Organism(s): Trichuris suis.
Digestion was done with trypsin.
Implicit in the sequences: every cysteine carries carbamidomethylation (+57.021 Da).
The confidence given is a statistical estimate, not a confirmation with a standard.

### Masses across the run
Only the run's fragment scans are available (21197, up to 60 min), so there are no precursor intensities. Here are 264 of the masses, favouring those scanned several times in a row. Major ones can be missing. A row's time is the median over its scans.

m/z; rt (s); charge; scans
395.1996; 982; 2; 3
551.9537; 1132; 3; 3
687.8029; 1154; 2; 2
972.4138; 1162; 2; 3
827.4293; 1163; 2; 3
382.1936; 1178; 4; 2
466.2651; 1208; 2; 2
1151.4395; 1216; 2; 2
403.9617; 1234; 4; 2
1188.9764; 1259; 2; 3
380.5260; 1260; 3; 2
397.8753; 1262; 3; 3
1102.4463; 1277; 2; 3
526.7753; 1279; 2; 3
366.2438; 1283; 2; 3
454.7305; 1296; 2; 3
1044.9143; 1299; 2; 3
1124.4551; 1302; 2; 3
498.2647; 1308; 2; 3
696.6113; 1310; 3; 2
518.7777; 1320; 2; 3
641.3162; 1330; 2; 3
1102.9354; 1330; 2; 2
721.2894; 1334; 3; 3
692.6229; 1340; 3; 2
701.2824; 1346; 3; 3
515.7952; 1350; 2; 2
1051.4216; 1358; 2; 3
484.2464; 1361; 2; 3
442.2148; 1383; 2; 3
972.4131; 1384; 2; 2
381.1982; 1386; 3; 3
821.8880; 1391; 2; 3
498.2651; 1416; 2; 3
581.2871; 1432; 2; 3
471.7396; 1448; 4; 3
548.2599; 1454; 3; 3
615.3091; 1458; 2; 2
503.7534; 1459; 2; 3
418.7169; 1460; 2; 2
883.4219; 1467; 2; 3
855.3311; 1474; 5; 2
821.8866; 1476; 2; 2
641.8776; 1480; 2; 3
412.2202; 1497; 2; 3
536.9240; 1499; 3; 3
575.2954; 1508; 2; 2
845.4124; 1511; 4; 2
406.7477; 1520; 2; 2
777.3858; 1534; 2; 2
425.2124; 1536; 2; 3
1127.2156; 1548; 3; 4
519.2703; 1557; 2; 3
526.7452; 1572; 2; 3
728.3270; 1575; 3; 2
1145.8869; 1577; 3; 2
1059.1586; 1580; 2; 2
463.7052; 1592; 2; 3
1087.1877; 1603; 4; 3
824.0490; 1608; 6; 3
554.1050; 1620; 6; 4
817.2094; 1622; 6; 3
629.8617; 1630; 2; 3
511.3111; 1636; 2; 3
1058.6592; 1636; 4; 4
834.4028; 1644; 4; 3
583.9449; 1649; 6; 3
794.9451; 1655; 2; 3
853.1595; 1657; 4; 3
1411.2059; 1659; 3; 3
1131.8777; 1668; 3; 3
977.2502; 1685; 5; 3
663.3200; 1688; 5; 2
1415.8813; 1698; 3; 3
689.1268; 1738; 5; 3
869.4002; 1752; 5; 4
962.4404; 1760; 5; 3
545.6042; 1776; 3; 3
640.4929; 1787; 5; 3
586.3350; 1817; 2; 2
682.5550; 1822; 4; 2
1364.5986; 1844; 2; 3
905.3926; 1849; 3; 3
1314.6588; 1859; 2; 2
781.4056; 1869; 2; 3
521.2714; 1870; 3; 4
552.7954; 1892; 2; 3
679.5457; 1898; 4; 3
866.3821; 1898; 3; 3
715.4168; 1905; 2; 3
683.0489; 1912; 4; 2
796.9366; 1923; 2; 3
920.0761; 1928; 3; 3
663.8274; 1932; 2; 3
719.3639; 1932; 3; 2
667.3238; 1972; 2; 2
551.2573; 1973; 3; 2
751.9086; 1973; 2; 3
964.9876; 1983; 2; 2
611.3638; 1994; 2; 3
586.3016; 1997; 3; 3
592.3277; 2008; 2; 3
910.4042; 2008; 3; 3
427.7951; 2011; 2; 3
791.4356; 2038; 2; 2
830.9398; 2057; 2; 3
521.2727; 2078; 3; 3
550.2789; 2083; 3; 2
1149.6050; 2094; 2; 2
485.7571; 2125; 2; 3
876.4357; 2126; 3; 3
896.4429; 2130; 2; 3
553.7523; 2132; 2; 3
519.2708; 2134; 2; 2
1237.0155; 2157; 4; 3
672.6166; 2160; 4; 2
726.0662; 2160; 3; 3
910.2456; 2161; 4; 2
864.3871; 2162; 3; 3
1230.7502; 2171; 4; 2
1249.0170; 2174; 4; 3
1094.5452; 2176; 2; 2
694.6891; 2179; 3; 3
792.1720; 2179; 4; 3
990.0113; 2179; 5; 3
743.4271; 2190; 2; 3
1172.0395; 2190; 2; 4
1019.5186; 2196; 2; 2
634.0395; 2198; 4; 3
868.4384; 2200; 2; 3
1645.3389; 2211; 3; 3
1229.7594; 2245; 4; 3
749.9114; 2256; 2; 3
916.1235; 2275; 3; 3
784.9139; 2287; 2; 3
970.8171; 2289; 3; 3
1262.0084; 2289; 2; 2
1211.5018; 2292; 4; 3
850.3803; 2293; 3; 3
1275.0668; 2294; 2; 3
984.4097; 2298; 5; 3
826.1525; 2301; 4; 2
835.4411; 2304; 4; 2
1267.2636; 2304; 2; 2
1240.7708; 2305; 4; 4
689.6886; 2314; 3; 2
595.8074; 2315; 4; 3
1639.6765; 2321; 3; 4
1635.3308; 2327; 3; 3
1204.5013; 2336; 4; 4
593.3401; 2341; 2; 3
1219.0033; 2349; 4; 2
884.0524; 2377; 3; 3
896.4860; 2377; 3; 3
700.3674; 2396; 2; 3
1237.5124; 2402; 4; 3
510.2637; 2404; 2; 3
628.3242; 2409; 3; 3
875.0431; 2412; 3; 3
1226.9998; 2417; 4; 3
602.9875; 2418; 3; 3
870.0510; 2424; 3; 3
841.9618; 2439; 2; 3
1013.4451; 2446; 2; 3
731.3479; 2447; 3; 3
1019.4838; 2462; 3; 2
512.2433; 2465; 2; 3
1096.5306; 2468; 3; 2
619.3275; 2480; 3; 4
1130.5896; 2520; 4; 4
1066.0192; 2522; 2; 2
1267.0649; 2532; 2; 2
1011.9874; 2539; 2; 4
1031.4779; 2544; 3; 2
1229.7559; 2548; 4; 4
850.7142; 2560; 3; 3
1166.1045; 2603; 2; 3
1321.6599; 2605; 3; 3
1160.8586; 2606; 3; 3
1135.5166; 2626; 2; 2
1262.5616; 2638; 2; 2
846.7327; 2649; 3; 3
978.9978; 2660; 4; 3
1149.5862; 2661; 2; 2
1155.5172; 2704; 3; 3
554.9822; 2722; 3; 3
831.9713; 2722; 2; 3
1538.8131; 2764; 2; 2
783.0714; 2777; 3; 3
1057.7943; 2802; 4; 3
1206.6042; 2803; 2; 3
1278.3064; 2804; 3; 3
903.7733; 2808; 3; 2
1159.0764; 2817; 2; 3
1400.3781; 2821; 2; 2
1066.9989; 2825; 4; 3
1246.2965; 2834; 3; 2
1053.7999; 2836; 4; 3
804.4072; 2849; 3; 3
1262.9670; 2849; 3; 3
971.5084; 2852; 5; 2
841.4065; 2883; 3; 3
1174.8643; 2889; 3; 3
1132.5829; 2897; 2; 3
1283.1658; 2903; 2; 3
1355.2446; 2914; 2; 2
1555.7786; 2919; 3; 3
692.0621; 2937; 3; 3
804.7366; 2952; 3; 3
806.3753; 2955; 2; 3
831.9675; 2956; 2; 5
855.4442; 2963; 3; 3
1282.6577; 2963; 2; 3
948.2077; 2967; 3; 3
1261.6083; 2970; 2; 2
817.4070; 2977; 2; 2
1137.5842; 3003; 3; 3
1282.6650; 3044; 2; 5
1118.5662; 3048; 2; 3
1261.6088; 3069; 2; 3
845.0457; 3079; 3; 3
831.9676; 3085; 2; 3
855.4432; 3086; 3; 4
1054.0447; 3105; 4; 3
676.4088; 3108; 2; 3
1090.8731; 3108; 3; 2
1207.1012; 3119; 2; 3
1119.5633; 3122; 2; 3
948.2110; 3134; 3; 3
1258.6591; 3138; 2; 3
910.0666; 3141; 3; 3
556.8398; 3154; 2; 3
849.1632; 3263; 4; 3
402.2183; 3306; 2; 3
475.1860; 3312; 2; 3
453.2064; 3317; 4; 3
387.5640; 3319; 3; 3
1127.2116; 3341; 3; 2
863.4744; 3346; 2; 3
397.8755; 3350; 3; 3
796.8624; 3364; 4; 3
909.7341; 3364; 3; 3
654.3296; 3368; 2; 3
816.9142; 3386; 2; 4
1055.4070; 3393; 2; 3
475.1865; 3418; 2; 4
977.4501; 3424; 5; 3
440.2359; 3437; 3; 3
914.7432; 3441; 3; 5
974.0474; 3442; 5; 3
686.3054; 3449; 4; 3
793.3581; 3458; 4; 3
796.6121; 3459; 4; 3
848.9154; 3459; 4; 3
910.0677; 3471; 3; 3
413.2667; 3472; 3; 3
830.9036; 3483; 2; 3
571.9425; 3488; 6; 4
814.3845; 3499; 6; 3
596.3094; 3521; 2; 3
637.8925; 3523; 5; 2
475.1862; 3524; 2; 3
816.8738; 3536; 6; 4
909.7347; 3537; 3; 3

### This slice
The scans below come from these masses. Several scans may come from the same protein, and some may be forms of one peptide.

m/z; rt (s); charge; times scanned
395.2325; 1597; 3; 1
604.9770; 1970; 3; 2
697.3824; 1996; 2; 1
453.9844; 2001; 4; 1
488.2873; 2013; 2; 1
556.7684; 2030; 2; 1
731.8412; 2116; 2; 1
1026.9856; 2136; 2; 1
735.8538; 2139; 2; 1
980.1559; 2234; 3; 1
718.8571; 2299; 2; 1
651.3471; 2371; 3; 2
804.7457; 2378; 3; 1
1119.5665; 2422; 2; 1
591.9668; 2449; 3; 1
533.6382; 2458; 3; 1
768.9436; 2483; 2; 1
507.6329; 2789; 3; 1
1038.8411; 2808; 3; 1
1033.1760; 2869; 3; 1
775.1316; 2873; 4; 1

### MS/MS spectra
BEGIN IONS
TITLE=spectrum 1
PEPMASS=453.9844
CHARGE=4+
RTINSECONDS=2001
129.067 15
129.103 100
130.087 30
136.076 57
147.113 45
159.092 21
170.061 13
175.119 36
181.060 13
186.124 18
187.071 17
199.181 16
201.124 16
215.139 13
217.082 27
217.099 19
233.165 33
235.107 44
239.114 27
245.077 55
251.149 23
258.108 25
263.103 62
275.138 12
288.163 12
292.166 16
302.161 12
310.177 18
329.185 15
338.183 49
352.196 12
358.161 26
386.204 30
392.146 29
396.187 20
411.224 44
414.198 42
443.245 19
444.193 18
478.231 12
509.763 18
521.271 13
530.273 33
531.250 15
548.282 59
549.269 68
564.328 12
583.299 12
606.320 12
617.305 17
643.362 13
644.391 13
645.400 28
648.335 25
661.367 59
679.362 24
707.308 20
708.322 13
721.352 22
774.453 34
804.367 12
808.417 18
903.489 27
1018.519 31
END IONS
Peak identities:
y(1)-H2O: 129.103
b(5): 549.269
y(4): 548.282
y(5): 661.367
imm Y: 136.076
y(1): 147.113
y(3): 411.224
y(6): 774.453
y(4)-H2O: 530.273
y(8): 1018.519
internal-KGEA: 386.204
y(1)-NH3: 130.087
internal-FDE: 392.146
y(7): 903.489
internal-DEL: 358.161
b(6): 648.335
internal-GEA: 258.108
y(7)-H2O++: 443.245
y(2): 310.177
y(8)++: 509.763
b(2): 292.166
b(5)-H2O: 531.250
y(5)-H2O: 643.362
a(5): 521.271
b(4): 478.231
b(5)++: 275.138
internal-LHT: 352.196
y(9)++: 583.299
Assignment: YKGEAVFDELLHTYK [near certain]

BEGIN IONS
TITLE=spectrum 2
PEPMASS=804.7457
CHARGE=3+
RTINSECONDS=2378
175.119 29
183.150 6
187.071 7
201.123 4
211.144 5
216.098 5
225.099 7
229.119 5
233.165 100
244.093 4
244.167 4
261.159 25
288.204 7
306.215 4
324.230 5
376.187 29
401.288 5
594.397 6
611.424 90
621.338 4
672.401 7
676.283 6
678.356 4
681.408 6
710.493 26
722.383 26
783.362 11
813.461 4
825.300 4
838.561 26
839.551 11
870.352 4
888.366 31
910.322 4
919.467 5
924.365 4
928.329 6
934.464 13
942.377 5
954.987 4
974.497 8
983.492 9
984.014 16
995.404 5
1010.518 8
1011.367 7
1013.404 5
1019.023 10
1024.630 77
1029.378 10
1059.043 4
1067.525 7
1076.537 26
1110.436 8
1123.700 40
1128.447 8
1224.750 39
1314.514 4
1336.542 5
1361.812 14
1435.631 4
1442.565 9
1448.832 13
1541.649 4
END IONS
Peak identities:
a(2): 233.165
y(5): 611.424
y(8): 1024.630
y(9): 1123.700
y(10): 1224.750
b(3): 376.187
y(1): 175.119
y(19)++: 1076.537
y(7): 838.561
y(6): 710.493
b(2): 261.159
y(11): 1361.812
y(12): 1448.832
y(18)++: 1019.023
y(17)++: 983.492
y(18)-NH3++: 1010.518
y(17)-H2O++: 974.497
internal-SH: 225.099
y(11)-H2O++: 672.401
internal-DA: 187.071
y(19)-H2O++: 1067.525
y(2): 288.204
internal-PI-CO: 183.150
y(5)-NH3: 594.397
y(11)++: 681.408
internal-PI: 211.144
y(3): 401.288
internal-LD: 229.119
internal-AGS: 216.098
internal-PIL: 324.230
internal-TV: 201.123
y(5)++: 306.215
y(16)++: 954.987
internal-DAG: 244.093
Assignment: FLDAGSEDESHTVWQVPILIR [near certain]

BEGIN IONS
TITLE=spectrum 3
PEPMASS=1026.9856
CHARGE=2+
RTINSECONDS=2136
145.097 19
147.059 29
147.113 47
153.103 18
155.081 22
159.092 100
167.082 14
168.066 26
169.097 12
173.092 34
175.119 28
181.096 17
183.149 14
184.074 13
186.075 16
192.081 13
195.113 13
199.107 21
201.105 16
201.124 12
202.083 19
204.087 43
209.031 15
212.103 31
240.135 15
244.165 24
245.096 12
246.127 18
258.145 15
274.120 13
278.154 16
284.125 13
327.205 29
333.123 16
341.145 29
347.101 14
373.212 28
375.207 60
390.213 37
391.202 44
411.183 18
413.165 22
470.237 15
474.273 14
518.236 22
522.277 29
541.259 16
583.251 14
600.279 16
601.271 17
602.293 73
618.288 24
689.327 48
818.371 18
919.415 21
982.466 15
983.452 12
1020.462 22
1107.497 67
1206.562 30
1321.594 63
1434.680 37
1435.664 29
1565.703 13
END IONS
Peak identities:
imm W: 159.092
y(5): 602.293
y(10): 1107.497
y(12): 1321.594
y(6): 689.327
y(1): 147.113
y(13): 1434.680
y(3): 390.213
b(2): 173.092
y(11): 1206.562
b(4): 373.212
b(6): 618.288
y(9): 1020.462
b(2)-H2O: 155.081
y(8): 919.415
a(2): 145.097
internal-SN: 202.083
y(7): 818.371
b(6)-NH3: 601.271
internal-SNM: 333.123
b(6)-H2O: 600.279
internal-SN-H2O: 184.074
y(14): 1565.703
internal-LS: 201.124
Assignment: TALSNMIDVSTTESPDGWK isolated at M+1 [near certain]

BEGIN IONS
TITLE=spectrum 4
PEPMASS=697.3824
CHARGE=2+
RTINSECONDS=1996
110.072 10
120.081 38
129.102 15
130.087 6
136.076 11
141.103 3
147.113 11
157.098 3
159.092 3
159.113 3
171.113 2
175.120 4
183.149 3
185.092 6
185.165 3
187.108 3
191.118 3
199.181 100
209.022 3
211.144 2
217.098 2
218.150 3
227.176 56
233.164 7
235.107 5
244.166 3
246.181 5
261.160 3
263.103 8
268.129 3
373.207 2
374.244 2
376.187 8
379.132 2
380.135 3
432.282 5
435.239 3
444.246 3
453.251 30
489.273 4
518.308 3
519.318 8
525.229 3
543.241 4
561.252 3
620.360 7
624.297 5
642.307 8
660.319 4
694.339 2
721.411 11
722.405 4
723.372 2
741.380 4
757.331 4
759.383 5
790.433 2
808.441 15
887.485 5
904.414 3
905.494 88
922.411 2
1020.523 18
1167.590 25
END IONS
Peak identities:
a(2): 199.181
y(9): 905.494
b(2): 227.176
imm F: 120.081
y(9)++: 453.251
y(11): 1167.590
y(10): 1020.523
y(1)-H2O: 129.102
y(8): 808.441
y(7): 721.411
y(1): 147.113
internal-FD: 263.103
internal-LFD: 376.187
y(5): 519.318
internal-LF-CO: 233.164
y(6): 620.360
y(1)-NH3: 130.087
internal-PS: 185.092
internal-FD-CO: 235.107
y(2): 246.181
y(4): 432.282
y(9)-H2O: 887.485
b(4): 489.273
internal-LF: 261.160
internal-SV: 187.108
internal-PS-CO: 157.098
y(9)-H2O++: 444.246
internal-SV-CO: 159.113
internal-PSTTSS: 561.252
internal-SSVV: 373.207
b(3): 374.244
y(8)-H2O: 790.433
Assignment: LLFDPSTTSSVVK [near certain]

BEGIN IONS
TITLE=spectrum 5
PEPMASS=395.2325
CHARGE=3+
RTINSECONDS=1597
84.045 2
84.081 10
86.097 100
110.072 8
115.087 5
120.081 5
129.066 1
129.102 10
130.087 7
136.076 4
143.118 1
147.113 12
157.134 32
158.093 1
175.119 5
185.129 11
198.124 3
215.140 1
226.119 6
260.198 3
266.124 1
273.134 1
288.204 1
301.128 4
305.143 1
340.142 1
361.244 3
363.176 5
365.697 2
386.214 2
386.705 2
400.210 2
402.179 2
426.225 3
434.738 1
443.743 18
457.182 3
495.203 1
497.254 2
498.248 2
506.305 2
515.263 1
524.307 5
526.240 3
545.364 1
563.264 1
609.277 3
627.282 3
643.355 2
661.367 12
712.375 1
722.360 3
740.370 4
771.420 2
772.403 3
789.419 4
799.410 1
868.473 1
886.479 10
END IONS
Peak identities:
imm L/I: 86.097
a(2): 157.134
y(7)++: 443.743
y(5): 661.367
y(1): 147.113
b(2): 185.129
y(7): 886.479
y(1)-H2O: 129.102
imm K-NH3: 84.081
imm H: 110.072
y(1)-NH3: 130.087
internal-PQ: 226.119
y(4): 524.307
internal-PQH: 363.176
imm Y: 136.076
y(6): 789.419
internal-HY: 301.128
internal-PQHYTL: 740.370
y(6)-NH3: 772.403
y(3): 361.244
y(2): 260.198
internal-PQHY: 526.240
internal-PQ-CO: 198.124
y(6)-NH3++: 386.705
imm Q-NH3: 84.045
b(6)-NH3: 643.355
internal-HYT: 402.179
y(6)-H2O++: 386.214
y(6)-H2O: 771.420
internal-HYTL: 515.263
y(7)-H2O++: 434.738
internal-TL: 215.140
internal-HY-CO: 273.134
y(7)-H2O: 868.473
internal-QH: 266.124
Assignment: IAIPQHYTLK [near certain]

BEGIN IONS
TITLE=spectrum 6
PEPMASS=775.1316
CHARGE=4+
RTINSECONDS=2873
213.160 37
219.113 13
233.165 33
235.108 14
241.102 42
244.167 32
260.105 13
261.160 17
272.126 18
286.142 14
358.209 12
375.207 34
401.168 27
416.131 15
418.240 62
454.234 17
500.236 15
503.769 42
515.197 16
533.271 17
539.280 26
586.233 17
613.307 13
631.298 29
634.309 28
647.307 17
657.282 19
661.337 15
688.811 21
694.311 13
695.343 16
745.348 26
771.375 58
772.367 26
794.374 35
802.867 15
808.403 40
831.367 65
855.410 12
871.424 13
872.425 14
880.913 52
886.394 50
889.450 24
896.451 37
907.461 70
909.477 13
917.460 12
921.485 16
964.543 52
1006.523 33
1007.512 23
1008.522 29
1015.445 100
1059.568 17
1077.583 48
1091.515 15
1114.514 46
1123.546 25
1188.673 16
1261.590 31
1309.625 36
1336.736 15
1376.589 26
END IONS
Peak identities:
y(9): 1015.445
b(8): 907.461
y(15)++: 831.367
y(4): 418.240
y(7): 771.375
y(16)++: 880.913
y(8): 886.394
b(10): 1077.583
y(10): 1114.514
internal-LV: 213.160
b(7): 794.374
internal-FI-CO: 233.165
b(9): 1006.523
y(11): 1261.590
y(11)++: 631.298
y(6): 634.309
internal-GDLD: 401.168
y(12): 1376.589
y(13)++: 745.348
b(8)-H2O: 889.450
y(12)++: 688.811
internal-VGD: 272.126
b(10)-H2O: 1059.568
y(5): 533.271
internal-FI: 261.160
y(14)++: 802.867
internal-GDL: 286.142
b(6)-H2O: 613.307
internal-AF: 219.113
Assignment: TPIMSTYLVAFIVGDLDFVEDHTDSGVR [near certain]

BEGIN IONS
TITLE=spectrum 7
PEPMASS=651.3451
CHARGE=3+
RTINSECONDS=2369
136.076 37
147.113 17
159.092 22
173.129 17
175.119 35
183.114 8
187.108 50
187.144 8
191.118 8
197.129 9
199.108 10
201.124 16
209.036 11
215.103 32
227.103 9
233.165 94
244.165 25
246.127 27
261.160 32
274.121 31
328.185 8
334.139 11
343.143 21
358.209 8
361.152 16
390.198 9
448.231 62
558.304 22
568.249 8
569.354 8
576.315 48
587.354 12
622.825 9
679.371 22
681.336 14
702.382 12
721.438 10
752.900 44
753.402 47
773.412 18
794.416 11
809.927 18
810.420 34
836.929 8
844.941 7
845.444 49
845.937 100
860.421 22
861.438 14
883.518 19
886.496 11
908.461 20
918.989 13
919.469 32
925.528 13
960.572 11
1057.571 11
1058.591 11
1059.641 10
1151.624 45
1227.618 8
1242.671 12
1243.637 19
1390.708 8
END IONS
Peak identities:
b(15)-H2O++: 845.937
a(2): 187.108
y(10)++: 576.315
y(10): 1151.624
b(2): 215.103
y(2): 244.165
internal-CLS-H2O: 343.143
y(1): 147.113
internal-CLS: 361.152
internal-PEGFHI: 681.336
y(8): 925.528
internal-EGF: 334.139
y(6): 721.438
internal-PEGFH: 568.249
y(3): 358.209
b(3): 328.185
Assignment: DVICLSLPEGFHILNPK [very likely]
Probably co-isolated: RWLLLSNPSLADIVAER, charge 3, m/z 651.70; its peaks: y(1) 175.119, b(4) 569.354, y(5) 587.354, y(6) 702.382, y(7) 773.412, b(7) 883.518, y(8) 886.496

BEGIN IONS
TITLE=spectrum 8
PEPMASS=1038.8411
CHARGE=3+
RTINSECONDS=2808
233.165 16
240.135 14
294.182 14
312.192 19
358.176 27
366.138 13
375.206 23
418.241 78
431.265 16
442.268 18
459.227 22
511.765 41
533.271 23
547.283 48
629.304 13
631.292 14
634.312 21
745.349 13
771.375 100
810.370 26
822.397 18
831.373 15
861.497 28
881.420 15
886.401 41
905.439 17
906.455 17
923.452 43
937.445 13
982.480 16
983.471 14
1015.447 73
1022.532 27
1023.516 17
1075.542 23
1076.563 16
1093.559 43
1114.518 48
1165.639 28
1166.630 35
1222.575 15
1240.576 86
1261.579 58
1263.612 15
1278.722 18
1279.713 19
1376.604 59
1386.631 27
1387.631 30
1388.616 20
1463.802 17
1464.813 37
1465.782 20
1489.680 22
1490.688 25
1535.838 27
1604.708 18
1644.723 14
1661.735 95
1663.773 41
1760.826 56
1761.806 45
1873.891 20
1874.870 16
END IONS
Peak identities:
y(7): 771.375
y(15): 1661.735
y(4): 418.241
y(9): 1015.447
y(12): 1376.604
y(11): 1261.579
y(16): 1760.826
y(10): 1114.518
b(8): 923.452
b(10): 1093.559
y(8): 886.401
internal-PIM(+15.99): 358.176
b(9): 1022.532
b(7): 810.370
y(13) 13C: 1490.688
y(5): 533.271
b(10)-H2O: 1075.542
y(13): 1489.680
b(4): 459.227
y(6): 634.312
y(17): 1873.891
b(3): 312.192
y(14): 1604.708
b(8)-H2O: 905.439
internal-LVAF: 431.265
y(15)++: 831.373
y(11)++: 631.292
y(15)-NH3: 1644.723
b(3)-H2O: 294.182
y(17)++: 937.445
y(13)++: 745.349
b(6)-H2O: 629.304
Assignment: TPIM(+15.99)STYLVAFIVGDLDFVEDHTDSGVR isolated at M+1 [near certain]

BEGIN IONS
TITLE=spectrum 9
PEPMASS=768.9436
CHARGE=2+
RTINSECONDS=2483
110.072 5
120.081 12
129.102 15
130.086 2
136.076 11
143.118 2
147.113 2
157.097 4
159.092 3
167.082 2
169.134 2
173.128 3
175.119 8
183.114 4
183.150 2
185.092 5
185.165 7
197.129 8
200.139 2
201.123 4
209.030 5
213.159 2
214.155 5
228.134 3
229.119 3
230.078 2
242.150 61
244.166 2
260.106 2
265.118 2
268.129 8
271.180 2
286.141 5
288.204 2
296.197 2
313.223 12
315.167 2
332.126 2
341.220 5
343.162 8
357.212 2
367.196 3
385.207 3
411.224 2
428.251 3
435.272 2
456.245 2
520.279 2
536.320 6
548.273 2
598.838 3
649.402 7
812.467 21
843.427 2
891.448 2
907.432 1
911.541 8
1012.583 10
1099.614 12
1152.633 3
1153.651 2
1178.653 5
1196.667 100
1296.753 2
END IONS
Peak identities:
y(10): 1196.667
b(3): 242.150
y(6): 812.467
a(4): 313.223
y(9): 1099.614
imm F: 120.081
imm Y: 136.076
y(8): 1012.583
internal-VP: 197.129
y(1): 175.119
y(7): 911.541
internal-PST-H2O: 268.129
internal-LV-CO: 185.165
y(5): 649.402
y(4): 536.320
a(3): 214.155
b(4): 341.220
internal-PS: 185.092
internal-PST: 286.141
y(10)-H2O: 1178.653
internal-TV-H2O: 183.114
internal-PS-CO: 157.097
internal-TV: 201.123
internal-VPST: 385.207
y(10)++: 598.838
internal-TV-CO: 173.128
y(3): 435.272
internal-PS-H2O: 167.082
internal-LV: 213.159
internal-PSTVY: 548.273
internal-VP-CO: 169.134
y(2): 288.204
y(2)-NH3: 271.180
Assignment: AGLVPSTVYLTFLR [near certain]

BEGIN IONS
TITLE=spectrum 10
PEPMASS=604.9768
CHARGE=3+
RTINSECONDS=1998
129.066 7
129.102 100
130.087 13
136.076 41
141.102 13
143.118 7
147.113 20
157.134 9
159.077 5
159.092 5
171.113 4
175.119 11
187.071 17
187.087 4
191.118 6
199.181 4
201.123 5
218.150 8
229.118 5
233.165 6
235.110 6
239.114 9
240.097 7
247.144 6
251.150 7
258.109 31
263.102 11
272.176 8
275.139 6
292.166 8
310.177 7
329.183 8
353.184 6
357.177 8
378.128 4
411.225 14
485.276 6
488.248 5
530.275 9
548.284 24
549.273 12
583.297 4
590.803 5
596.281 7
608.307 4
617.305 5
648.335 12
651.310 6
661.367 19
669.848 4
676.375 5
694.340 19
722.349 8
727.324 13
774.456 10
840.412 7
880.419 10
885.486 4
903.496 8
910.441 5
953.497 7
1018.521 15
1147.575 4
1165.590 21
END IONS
The same neutral mass as scan 1, at another charge and at about the same time. The peaks in common include scan 1's y(2), y(3), y(4), y(5), y(6), y(7), y(8) and y(9)++.
Peak identities:
y(1)-H2O: 129.102
imm Y: 136.076
internal-GEA: 258.109
y(4): 548.284
y(9): 1165.590
y(1): 147.113
y(5): 661.367
y(8): 1018.521
y(3): 411.225
y(1)-NH3: 130.087
b(5): 549.273
b(6): 648.335
y(6): 774.456
y(4)-H2O: 530.275
y(7): 903.496
b(2): 292.166
internal-GEAV: 357.177
internal-GEA-H2O: 240.097
y(2): 310.177
b(5)++: 275.139
b(8): 910.441
y(7)-H2O: 885.486
y(9)++: 583.297
y(9)-H2O: 1147.575
Assignment: YKGEAVFDELLHTYK [near certain]

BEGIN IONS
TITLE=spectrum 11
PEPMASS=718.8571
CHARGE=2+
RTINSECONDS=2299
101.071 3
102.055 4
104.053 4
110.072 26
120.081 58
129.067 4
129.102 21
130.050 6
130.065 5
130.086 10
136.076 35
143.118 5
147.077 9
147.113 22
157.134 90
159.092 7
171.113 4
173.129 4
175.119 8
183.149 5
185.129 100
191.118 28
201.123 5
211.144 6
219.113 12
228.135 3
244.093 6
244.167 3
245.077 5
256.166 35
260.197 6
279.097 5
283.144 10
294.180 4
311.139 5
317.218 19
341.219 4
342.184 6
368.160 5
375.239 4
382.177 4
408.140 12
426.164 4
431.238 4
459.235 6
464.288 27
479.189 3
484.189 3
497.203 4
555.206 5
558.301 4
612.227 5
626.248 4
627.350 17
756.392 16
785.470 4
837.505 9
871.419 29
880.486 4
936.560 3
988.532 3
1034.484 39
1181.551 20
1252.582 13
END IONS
Peak identities:
b(2): 185.129
a(2): 157.134
imm F: 120.081
y(8): 1034.484
imm Y: 136.076
b(3): 256.166
y(7): 871.419
internal-AF-CO: 191.118
y(4): 464.288
y(1): 147.113
y(1)-H2O: 129.102
y(9): 1181.551
y(3): 317.218
y(5): 627.350
y(6): 756.392
y(10): 1252.582
internal-AF: 219.113
internal-YDE: 408.140
internal-FY-CO: 283.144
y(1)-NH3: 130.086
y(2): 260.197
internal-GI-CO: 143.118
internal-YD: 279.097
internal-FYDE: 555.206
internal-FY: 311.139
internal-YFG: 368.160
internal-DE: 245.077
internal-GI: 171.113
internal-FYD: 426.164
internal-AFYD: 497.203
internal-AFY: 382.177
imm E: 102.055
Assignment: ALAFYDEYFGIK [near certain]

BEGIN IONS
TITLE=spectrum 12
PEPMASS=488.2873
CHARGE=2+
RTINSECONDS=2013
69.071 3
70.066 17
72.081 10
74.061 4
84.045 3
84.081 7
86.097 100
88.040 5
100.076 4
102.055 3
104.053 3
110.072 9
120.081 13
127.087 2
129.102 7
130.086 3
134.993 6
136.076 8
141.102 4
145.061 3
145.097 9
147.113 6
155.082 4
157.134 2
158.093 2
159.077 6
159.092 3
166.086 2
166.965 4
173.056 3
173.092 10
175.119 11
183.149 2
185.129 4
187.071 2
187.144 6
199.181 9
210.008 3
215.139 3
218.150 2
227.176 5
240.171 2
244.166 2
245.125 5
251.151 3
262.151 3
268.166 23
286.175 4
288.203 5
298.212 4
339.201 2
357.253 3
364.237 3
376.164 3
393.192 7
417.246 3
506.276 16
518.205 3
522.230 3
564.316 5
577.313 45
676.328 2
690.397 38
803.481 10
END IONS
Peak identities:
imm L/I: 86.097
y(5): 577.313
y(6): 690.397
b(3)-H2O: 268.166
y(4): 506.276
y(1): 175.119
y(7): 803.481
b(2): 173.092
internal-IL-CO: 199.181
a(2): 145.097
y(3): 393.192
internal-TI-CO: 187.144
internal-IL: 227.176
y(2)-NH3: 245.125
b(2)-H2O: 155.082
internal-ILA: 298.212
internal-LA: 185.129
imm T: 74.061
b(3): 286.175
y(3)-NH3: 376.164
y(2): 262.151
internal-TI: 215.139
imm M: 104.053
internal-LA-CO: 157.134
y(1)-NH3: 158.093
Assignment: ATILALMSR [near certain]

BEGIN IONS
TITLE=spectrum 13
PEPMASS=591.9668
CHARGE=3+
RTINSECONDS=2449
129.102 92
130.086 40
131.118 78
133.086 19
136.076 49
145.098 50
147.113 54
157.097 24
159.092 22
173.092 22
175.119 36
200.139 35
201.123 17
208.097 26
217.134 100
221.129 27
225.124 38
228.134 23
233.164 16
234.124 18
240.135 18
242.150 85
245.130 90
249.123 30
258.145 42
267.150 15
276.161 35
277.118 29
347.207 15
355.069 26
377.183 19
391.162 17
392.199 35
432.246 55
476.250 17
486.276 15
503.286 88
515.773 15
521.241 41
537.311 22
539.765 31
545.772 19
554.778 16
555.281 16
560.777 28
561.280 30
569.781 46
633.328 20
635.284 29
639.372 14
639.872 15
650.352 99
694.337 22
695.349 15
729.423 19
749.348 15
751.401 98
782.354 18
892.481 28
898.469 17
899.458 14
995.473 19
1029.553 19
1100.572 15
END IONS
Peak identities:
y(6): 650.352
y(7): 751.401
y(1)-H2O: 129.102
y(5): 503.286
b(2): 242.150
y(4): 432.246
y(1): 147.113
y(2)-H2O: 258.145
internal-PFFE: 521.241
y(1)-NH3: 130.086
b(2)-NH3: 225.124
internal-PFF: 392.199
y(2): 276.161
internal-PFFEN: 635.284
internal-AGV: 228.134
internal-TFAG: 377.183
internal-PFFENF: 782.354
y(8): 898.469
internal-FEN: 391.162
b(4): 486.276
Assignment: LQPFFENFTFAGVEK [near certain]

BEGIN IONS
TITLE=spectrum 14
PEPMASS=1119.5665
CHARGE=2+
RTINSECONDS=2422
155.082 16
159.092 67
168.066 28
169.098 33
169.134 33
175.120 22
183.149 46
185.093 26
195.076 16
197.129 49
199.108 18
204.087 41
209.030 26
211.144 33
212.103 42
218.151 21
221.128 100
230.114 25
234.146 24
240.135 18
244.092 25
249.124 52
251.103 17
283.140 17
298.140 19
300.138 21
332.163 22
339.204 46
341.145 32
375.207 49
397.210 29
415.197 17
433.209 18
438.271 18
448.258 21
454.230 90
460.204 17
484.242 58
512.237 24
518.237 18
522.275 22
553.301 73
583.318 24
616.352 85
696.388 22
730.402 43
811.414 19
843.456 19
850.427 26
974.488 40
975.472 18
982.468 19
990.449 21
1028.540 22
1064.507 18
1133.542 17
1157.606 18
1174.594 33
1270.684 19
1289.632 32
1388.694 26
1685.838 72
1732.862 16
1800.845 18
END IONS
Peak identities:
internal-PIQD: 454.230
b(5): 553.301
y(15): 1685.838
y(4): 484.242
b(2): 197.129
internal-PIQ: 339.204
y(8): 974.488
y(10): 1174.594
a(2): 169.134
y(11): 1289.632
internal-QDP: 341.145
y(3): 397.210
y(12): 1388.694
b(8): 850.427
internal-PAEVD: 512.237
y(2): 234.146
y(5): 583.318
y(6): 696.388
y(7): 811.414
internal-PAE: 298.140
b(10): 1064.507
b(4): 438.271
y(16): 1800.845
b(11)-H2O: 1133.542
Assignment: VPIQDPAEVDSIYDLVSYSK [near certain]

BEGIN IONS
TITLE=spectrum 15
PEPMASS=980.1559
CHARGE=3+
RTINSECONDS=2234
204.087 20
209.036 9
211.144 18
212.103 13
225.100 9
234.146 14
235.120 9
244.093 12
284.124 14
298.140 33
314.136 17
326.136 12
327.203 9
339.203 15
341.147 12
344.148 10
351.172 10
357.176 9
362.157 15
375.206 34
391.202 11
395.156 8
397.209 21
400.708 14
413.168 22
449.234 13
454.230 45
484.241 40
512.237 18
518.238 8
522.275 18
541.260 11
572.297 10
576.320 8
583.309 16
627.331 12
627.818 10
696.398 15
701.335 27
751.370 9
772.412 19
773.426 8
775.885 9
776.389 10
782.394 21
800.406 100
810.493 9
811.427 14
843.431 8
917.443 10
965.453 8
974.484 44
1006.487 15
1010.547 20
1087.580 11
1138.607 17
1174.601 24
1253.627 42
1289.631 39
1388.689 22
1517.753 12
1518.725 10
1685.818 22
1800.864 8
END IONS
Compared with scan 14, this peptide measures about 700.33 Da heavier. The peaks in common include scan 14's y(6), y(7), y(8), y(10), y(11), y(12), y(15) and y(16). Moved by the same mass: that scan's b(4) to 1138.607 (b(10) here), b(5) to 1253.627 (b(11) here).
Peak identities:
b(7): 800.406
internal-PIQD: 454.230
y(8): 974.484
b(11): 1253.627
y(4): 484.241
y(11): 1289.631
internal-PAE: 298.140
b(6): 701.335
y(10): 1174.601
y(12): 1388.689
y(15): 1685.818
internal-DPAE: 413.168
y(3): 397.209
b(7)-H2O: 782.394
b(9): 1010.547
a(7): 772.412
internal-PAEVD: 512.237
internal-PI: 211.144
b(10): 1138.607
y(5): 583.309
internal-PIQ: 339.203
y(6): 696.398
b(3): 362.157
y(2): 234.146
internal-DPA: 284.124
b(7)++: 400.708
y(7): 811.427
b(8)++: 449.234
internal-QDP: 341.147
internal-QD: 244.093
y(13): 1517.753
y(9): 1087.580
b(17)-H2O++: 917.443
b(6)++: 351.172
b(14)++ 13C: 776.389
b(5): 572.297
b(3)-H2O: 344.148
internal-IQD: 357.176
internal-HP: 235.120
b(14)++: 775.885
b(2): 225.100
y(16): 1800.864
y(15)++: 843.431
Assignment: HSHPIEVPIQDPAEVDSIYDLVSYSK [near certain]

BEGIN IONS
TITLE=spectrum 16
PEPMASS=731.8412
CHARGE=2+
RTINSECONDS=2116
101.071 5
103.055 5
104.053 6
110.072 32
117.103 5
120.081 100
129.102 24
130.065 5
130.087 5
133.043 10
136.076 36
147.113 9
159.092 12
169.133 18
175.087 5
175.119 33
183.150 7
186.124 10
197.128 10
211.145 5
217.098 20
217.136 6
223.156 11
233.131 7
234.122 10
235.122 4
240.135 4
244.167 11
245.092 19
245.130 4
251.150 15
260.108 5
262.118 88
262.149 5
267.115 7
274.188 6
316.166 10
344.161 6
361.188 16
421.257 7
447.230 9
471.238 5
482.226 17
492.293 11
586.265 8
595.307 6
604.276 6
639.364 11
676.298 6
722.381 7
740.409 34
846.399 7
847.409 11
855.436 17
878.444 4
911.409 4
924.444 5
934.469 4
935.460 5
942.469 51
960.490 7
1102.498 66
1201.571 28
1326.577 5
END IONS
Peak identities:
imm F: 120.081
b(2): 262.118
y(9): 1102.498
y(8): 942.469
y(6): 740.409
y(1): 175.119
y(10): 1201.571
b(2)-NH3: 245.092
y(7): 855.436
b(3): 361.188
y(4): 492.293
y(5): 639.364
a(2): 234.122
imm C(cam): 133.043
y(3): 421.257
b(3)-NH3: 344.161
y(2): 274.188
internal-VC: 260.108
Assignment: FNVCSDTFAFVR [near certain]

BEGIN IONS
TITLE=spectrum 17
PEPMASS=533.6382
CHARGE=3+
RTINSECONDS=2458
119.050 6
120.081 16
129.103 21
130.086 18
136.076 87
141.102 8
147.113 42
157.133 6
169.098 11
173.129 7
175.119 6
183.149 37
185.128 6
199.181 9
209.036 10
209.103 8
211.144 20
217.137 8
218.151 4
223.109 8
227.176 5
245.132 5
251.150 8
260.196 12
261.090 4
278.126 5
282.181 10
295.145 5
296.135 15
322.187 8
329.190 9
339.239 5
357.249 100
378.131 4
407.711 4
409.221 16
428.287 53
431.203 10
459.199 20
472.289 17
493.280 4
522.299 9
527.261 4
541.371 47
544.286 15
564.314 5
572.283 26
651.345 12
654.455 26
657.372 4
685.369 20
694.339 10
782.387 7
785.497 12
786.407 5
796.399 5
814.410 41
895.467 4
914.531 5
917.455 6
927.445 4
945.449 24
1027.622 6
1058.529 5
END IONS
Peak identities:
y(3): 357.249
imm Y: 136.076
y(4): 428.287
y(5): 541.371
y(1): 147.113
b(7): 814.410
internal-PI-CO: 183.149
y(6): 654.455
b(5): 572.283
b(8): 945.449
y(1)-H2O: 129.103
internal-PI: 211.144
b(6): 685.369
b(4): 459.199
y(1)-NH3: 130.086
internal-SAHL: 409.221
internal-SAH: 296.135
a(5): 544.286
y(2): 260.196
y(7): 785.497
internal-AP: 169.098
internal-LAP: 282.181
a(4): 431.203
internal-LL-CO: 199.181
internal-HL: 251.150
a(2): 223.109
internal-ML-CO: 217.137
internal-AHL: 322.187
internal-AH: 209.103
internal-AP-CO: 141.102
internal-LA: 185.128
internal-LA-CO: 157.133
a(8): 917.455
y(9): 1027.622
internal-LL: 227.176
y(3)-H2O: 339.239
internal-ML: 245.132
y(8): 914.531
b(7)-H2O: 796.399
b(9): 1058.529
internal-SAH-H2O: 278.126
internal-HLLE: 493.280
b(8)-H2O: 927.445
internal-EM: 261.090
b(7)++: 407.711
a(6): 657.372
Assignment: YSAHLLEMLLAPIK [near certain]

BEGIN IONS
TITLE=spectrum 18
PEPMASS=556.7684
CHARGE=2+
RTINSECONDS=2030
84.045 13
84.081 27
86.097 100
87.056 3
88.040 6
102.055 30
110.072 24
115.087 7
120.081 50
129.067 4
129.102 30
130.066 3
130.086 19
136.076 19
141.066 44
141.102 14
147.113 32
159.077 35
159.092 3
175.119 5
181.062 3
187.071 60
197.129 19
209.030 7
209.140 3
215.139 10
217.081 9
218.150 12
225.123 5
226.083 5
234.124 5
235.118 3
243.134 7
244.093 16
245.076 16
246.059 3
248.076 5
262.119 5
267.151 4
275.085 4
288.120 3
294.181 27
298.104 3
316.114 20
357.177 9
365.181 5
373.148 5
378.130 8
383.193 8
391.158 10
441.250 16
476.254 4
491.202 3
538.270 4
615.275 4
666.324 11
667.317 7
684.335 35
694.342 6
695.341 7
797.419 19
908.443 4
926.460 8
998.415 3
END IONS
Peak identities:
imm L/I: 86.097
b(2): 187.071
imm F: 120.081
a(2): 159.077
y(5): 684.335
y(1): 147.113
y(1)-H2O: 129.102
imm E: 102.055
y(2): 294.181
imm K-NH3: 84.081
b(3): 316.114
y(6): 797.419
y(1)-NH3: 130.086
internal-DE: 245.076
internal-EN: 244.093
y(3): 441.250
imm E-H2O: 84.045
y(5)-H2O: 666.324
internal-EI-CO: 215.139
internal-DE-CO: 217.081
internal-IEN: 357.177
y(7): 926.460
internal-EI: 243.134
imm D: 88.040
internal-EI-H2O: 225.123
internal-EN-H2O: 226.083
internal-NF-CO: 234.124
internal-NF: 262.119
y(4)-NH3: 538.270
y(7)-H2O: 908.443
imm N: 87.056
a(3): 288.120
b(3)-H2O: 298.104
Assignment: ADEIENFFK [near certain]

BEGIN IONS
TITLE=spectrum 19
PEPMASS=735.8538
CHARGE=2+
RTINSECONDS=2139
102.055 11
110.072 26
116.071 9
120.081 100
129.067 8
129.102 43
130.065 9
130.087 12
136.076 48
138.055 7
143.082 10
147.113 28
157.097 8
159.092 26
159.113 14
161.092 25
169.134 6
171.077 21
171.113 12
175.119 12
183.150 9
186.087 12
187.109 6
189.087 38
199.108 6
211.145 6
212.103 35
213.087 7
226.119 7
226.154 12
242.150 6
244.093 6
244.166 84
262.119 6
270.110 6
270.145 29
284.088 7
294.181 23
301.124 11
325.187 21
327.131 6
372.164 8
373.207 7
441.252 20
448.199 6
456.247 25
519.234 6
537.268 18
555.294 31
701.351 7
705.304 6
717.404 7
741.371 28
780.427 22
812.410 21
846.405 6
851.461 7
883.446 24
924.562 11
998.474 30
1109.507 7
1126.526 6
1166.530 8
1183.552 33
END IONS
Peak identities:
imm F: 120.081
y(1)-H2O: 129.102
b(2): 189.087
y(10): 1183.552
y(4): 555.294
y(8): 998.474
b(3)-H2O: 270.145
y(1): 147.113
y(5): 741.371
imm W: 159.092
a(2): 161.092
y(7): 883.446
y(2): 294.181
b(2)-H2O: 171.077
y(6): 812.410
y(3): 441.252
internal-SV-CO: 159.113
internal-GQ: 186.087
y(1)-NH3: 130.087
internal-AA: 143.082
internal-VG: 157.097
y(10)-NH3: 1166.530
internal-AWN: 372.164
y(9)-NH3: 1109.507
internal-QD: 244.093
internal-AWNF: 519.234
internal-NF: 262.119
y(9): 1126.526
internal-SV: 187.109
internal-WNF: 448.199
Assignment: TSVGQDAAWNFFK [near certain]

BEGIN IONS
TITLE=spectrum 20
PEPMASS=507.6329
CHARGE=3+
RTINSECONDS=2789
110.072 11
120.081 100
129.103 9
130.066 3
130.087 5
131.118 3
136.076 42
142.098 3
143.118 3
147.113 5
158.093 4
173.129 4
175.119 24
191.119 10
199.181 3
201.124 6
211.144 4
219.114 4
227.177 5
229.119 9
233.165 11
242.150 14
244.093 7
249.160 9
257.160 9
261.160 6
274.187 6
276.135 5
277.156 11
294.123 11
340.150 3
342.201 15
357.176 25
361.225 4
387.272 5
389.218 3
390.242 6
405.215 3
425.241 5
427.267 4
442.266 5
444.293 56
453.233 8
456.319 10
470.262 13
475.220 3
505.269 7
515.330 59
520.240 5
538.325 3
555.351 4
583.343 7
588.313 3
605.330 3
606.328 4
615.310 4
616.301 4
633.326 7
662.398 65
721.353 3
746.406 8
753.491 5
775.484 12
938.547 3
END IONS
Peak identities:
imm F: 120.081
y(6): 662.398
y(5): 515.330
y(4): 444.293
imm Y: 136.076
b(3): 357.176
y(1): 175.119
internal-DIL: 342.201
b(2): 242.150
b(4): 470.262
y(7): 775.484
internal-IF-CO: 233.165
internal-LY: 277.156
internal-FA-CO: 191.119
internal-DI: 229.119
internal-LY-CO: 249.160
y(2)-NH3: 257.160
b(6): 746.406
b(4)-NH3: 453.233
internal-QD: 244.093
b(5): 583.343
internal-DILY: 505.269
internal-ILY: 390.242
y(2): 274.187
internal-DI-CO: 201.124
internal-IF: 261.160
a(4): 442.266
internal-IL: 227.177
y(3): 387.272
internal-FAG: 276.135
a(5): 555.351
y(4)-NH3: 427.267
internal-FA: 219.114
y(1)-NH3: 158.093
y(8): 938.547
b(3)-NH3: 340.150
internal-IL-CO: 199.181
internal-IFAG: 389.218
Assignment: LQDILYIFAGLVR [near certain]

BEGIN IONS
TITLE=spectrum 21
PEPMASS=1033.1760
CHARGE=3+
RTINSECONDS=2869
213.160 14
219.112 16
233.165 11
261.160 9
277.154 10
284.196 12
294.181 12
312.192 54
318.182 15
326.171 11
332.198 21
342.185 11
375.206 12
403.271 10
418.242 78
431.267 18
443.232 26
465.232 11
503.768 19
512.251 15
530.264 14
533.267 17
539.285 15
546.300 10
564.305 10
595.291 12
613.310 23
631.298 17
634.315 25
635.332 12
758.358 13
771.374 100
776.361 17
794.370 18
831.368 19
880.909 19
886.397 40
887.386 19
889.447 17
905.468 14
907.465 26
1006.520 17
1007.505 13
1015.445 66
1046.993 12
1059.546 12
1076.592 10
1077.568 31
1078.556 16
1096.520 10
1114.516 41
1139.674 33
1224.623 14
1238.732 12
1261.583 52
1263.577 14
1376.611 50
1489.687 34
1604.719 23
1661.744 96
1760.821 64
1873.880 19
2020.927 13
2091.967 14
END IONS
The same neutral mass as scan 6, at another charge and at about the same time. Recurring here: that scan's y(8), y(9), y(10), y(11), y(11)++, y(12), y(15)++ and y(16)++.
Peak identities:
y(7): 771.374
y(15): 1661.744
y(4): 418.242
y(9): 1015.445
y(16): 1760.821
b(3): 312.192
y(11): 1261.583
y(12): 1376.611
y(10): 1114.516
y(8): 886.397
y(13): 1489.687
b(10): 1077.568
b(8): 907.465
b(4): 443.232
y(6): 634.315
y(14): 1604.719
b(6)-H2O: 613.310
internal-AFI: 332.198
y(15)++: 831.368
y(17): 1873.880
y(16)++: 880.909
internal-LVAF: 431.267
b(7): 794.370
b(9): 1006.520
b(8)-H2O: 889.447
y(5): 533.267
y(11)++: 631.298
b(7)-H2O: 776.361
internal-AF: 219.112
b(5)-H2O: 512.251
internal-VAF: 318.182
b(11): 1224.623
b(5): 530.264
y(19): 2091.967
internal-LV: 213.160
y(18): 2020.927
b(3)-H2O: 294.181
b(10)-H2O: 1059.546
a(3): 284.196
internal-STYL: 465.232
internal-FI-CO: 233.165
internal-PIM: 342.185
y(10)-H2O: 1096.520
internal-YL: 277.154
internal-FI: 261.160
Assignment: TPIMSTYLVAFIVGDLDFVEDHTDSGVR [very likely]

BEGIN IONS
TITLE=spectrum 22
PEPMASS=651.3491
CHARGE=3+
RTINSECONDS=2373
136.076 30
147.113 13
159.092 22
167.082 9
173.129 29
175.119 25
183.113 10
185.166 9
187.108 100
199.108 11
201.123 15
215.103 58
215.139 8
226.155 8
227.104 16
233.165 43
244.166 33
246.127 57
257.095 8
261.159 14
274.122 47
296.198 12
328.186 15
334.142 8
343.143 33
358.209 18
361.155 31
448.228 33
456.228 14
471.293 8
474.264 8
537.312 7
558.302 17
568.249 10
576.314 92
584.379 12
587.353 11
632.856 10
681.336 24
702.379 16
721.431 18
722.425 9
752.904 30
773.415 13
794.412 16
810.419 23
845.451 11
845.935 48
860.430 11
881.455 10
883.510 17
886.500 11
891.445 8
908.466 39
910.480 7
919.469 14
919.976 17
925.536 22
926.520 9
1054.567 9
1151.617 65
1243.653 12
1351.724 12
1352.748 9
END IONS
The same precursor as scan 7 and at about the same time. Recurring here: that scan's b(2), b(3), y(1), y(2), y(3), y(6), y(10) and y(10)++.
Peak identities:
a(2): 187.108
y(10)++: 576.314
y(10): 1151.617
b(2): 215.103
b(15)-H2O++: 845.935
y(2): 244.166
internal-CLS-H2O: 343.143
internal-CLS: 361.155
internal-PEGFHI: 681.336
y(6): 721.431
y(3): 358.209
b(3): 328.186
y(1): 147.113
y(5): 584.379
y(11)++: 632.856
internal-PEGFH: 568.249
y(9): 1054.567
y(4): 471.293
y(2)-H2O: 226.155
internal-EGF: 334.142
Assignment: DVICLSLPEGFHILNPK [near certain]
Probably co-isolated: RWLLLSNPSLADIVAER, charge 3, m/z 651.70; its peaks: y(1) 175.119, y(4) 474.264, y(5) 587.353, y(6) 702.379, y(7) 773.415, b(7) 883.510, y(8) 886.500

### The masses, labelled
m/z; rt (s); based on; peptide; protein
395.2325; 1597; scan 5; IAIPQHYTLK; Aminopeptidase (A0A085NMI9)
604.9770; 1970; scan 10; YKGEAVFDELLHTYK; Aminopeptidase (A0A085NMI9)
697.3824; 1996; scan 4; LLFDPSTTSSVVK; Aminopeptidase (A0A085NMI9)
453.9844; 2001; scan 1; YKGEAVFDELLHTYK; Aminopeptidase (A0A085NMI9)
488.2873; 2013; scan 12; ATILALMSR; Aminopeptidase (A0A085NMI9)
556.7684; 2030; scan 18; ADEIENFFK; Aminopeptidase (A0A085NMI9)
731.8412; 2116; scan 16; FNVCSDTFAFVR; Aminopeptidase (A0A085NMI9)
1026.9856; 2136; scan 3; TALSNMIDVSTTESPDGWK isolated at M+1; Aminopeptidase (A0A085NMI9)
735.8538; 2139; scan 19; TSVGQDAAWNFFK; Aminopeptidase (A0A085NMI9)
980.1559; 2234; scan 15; HSHPIEVPIQDPAEVDSIYDLVSYSK; Aminopeptidase (A0A085NMI9)
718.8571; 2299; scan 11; ALAFYDEYFGIK; Aminopeptidase (A0A085NMI9)
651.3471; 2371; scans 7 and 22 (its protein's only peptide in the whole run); DVICLSLPEGFHILNPK; Kunitz/Bovine pancreatic trypsin inhibitor domain protein (A0A085MXE4) (rests on one peptide)
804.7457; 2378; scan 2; FLDAGSEDESHTVWQVPILIR; Aminopeptidase (A0A085NMI9)
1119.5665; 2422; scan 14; VPIQDPAEVDSIYDLVSYSK; Aminopeptidase (A0A085NMI9)
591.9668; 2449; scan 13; LQPFFENFTFAGVEK; Aminopeptidase (A0A085NMI9)
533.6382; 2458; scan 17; YSAHLLEMLLAPIK; Aminopeptidase (A0A085NMI9)
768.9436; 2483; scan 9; AGLVPSTVYLTFLR; Aminopeptidase (A0A085NMI9)
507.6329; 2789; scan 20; LQDILYIFAGLVR; Aminopeptidase (A0A085NMI9)
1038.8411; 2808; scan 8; TPIM(+15.99)STYLVAFIVGDLDFVEDHTDSGVR isolated at M+1; Aminopeptidase (A0A085NMI9)
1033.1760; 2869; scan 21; TPIMSTYLVAFIVGDLDFVEDHTDSGVR; Aminopeptidase (A0A085NMI9)
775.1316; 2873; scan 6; TPIMSTYLVAFIVGDLDFVEDHTDSGVR; Aminopeptidase (A0A085NMI9)

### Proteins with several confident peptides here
- Scans 1, 2, 3, 4, 5, 6, 8, 9, 10, 11, 12, 13, 14, 15, 16, 17, 18, 19, 20 and 21: 17 peptides of Aminopeptidase (M514_10445, A0A085NMI9). These scans cover residues 52-76, 205-223, 230-257, 280-291, 323-335, 407-432, 518-538, 583-596, 606-631, 751-774, 812-837 and 872-880 of its 926 residues.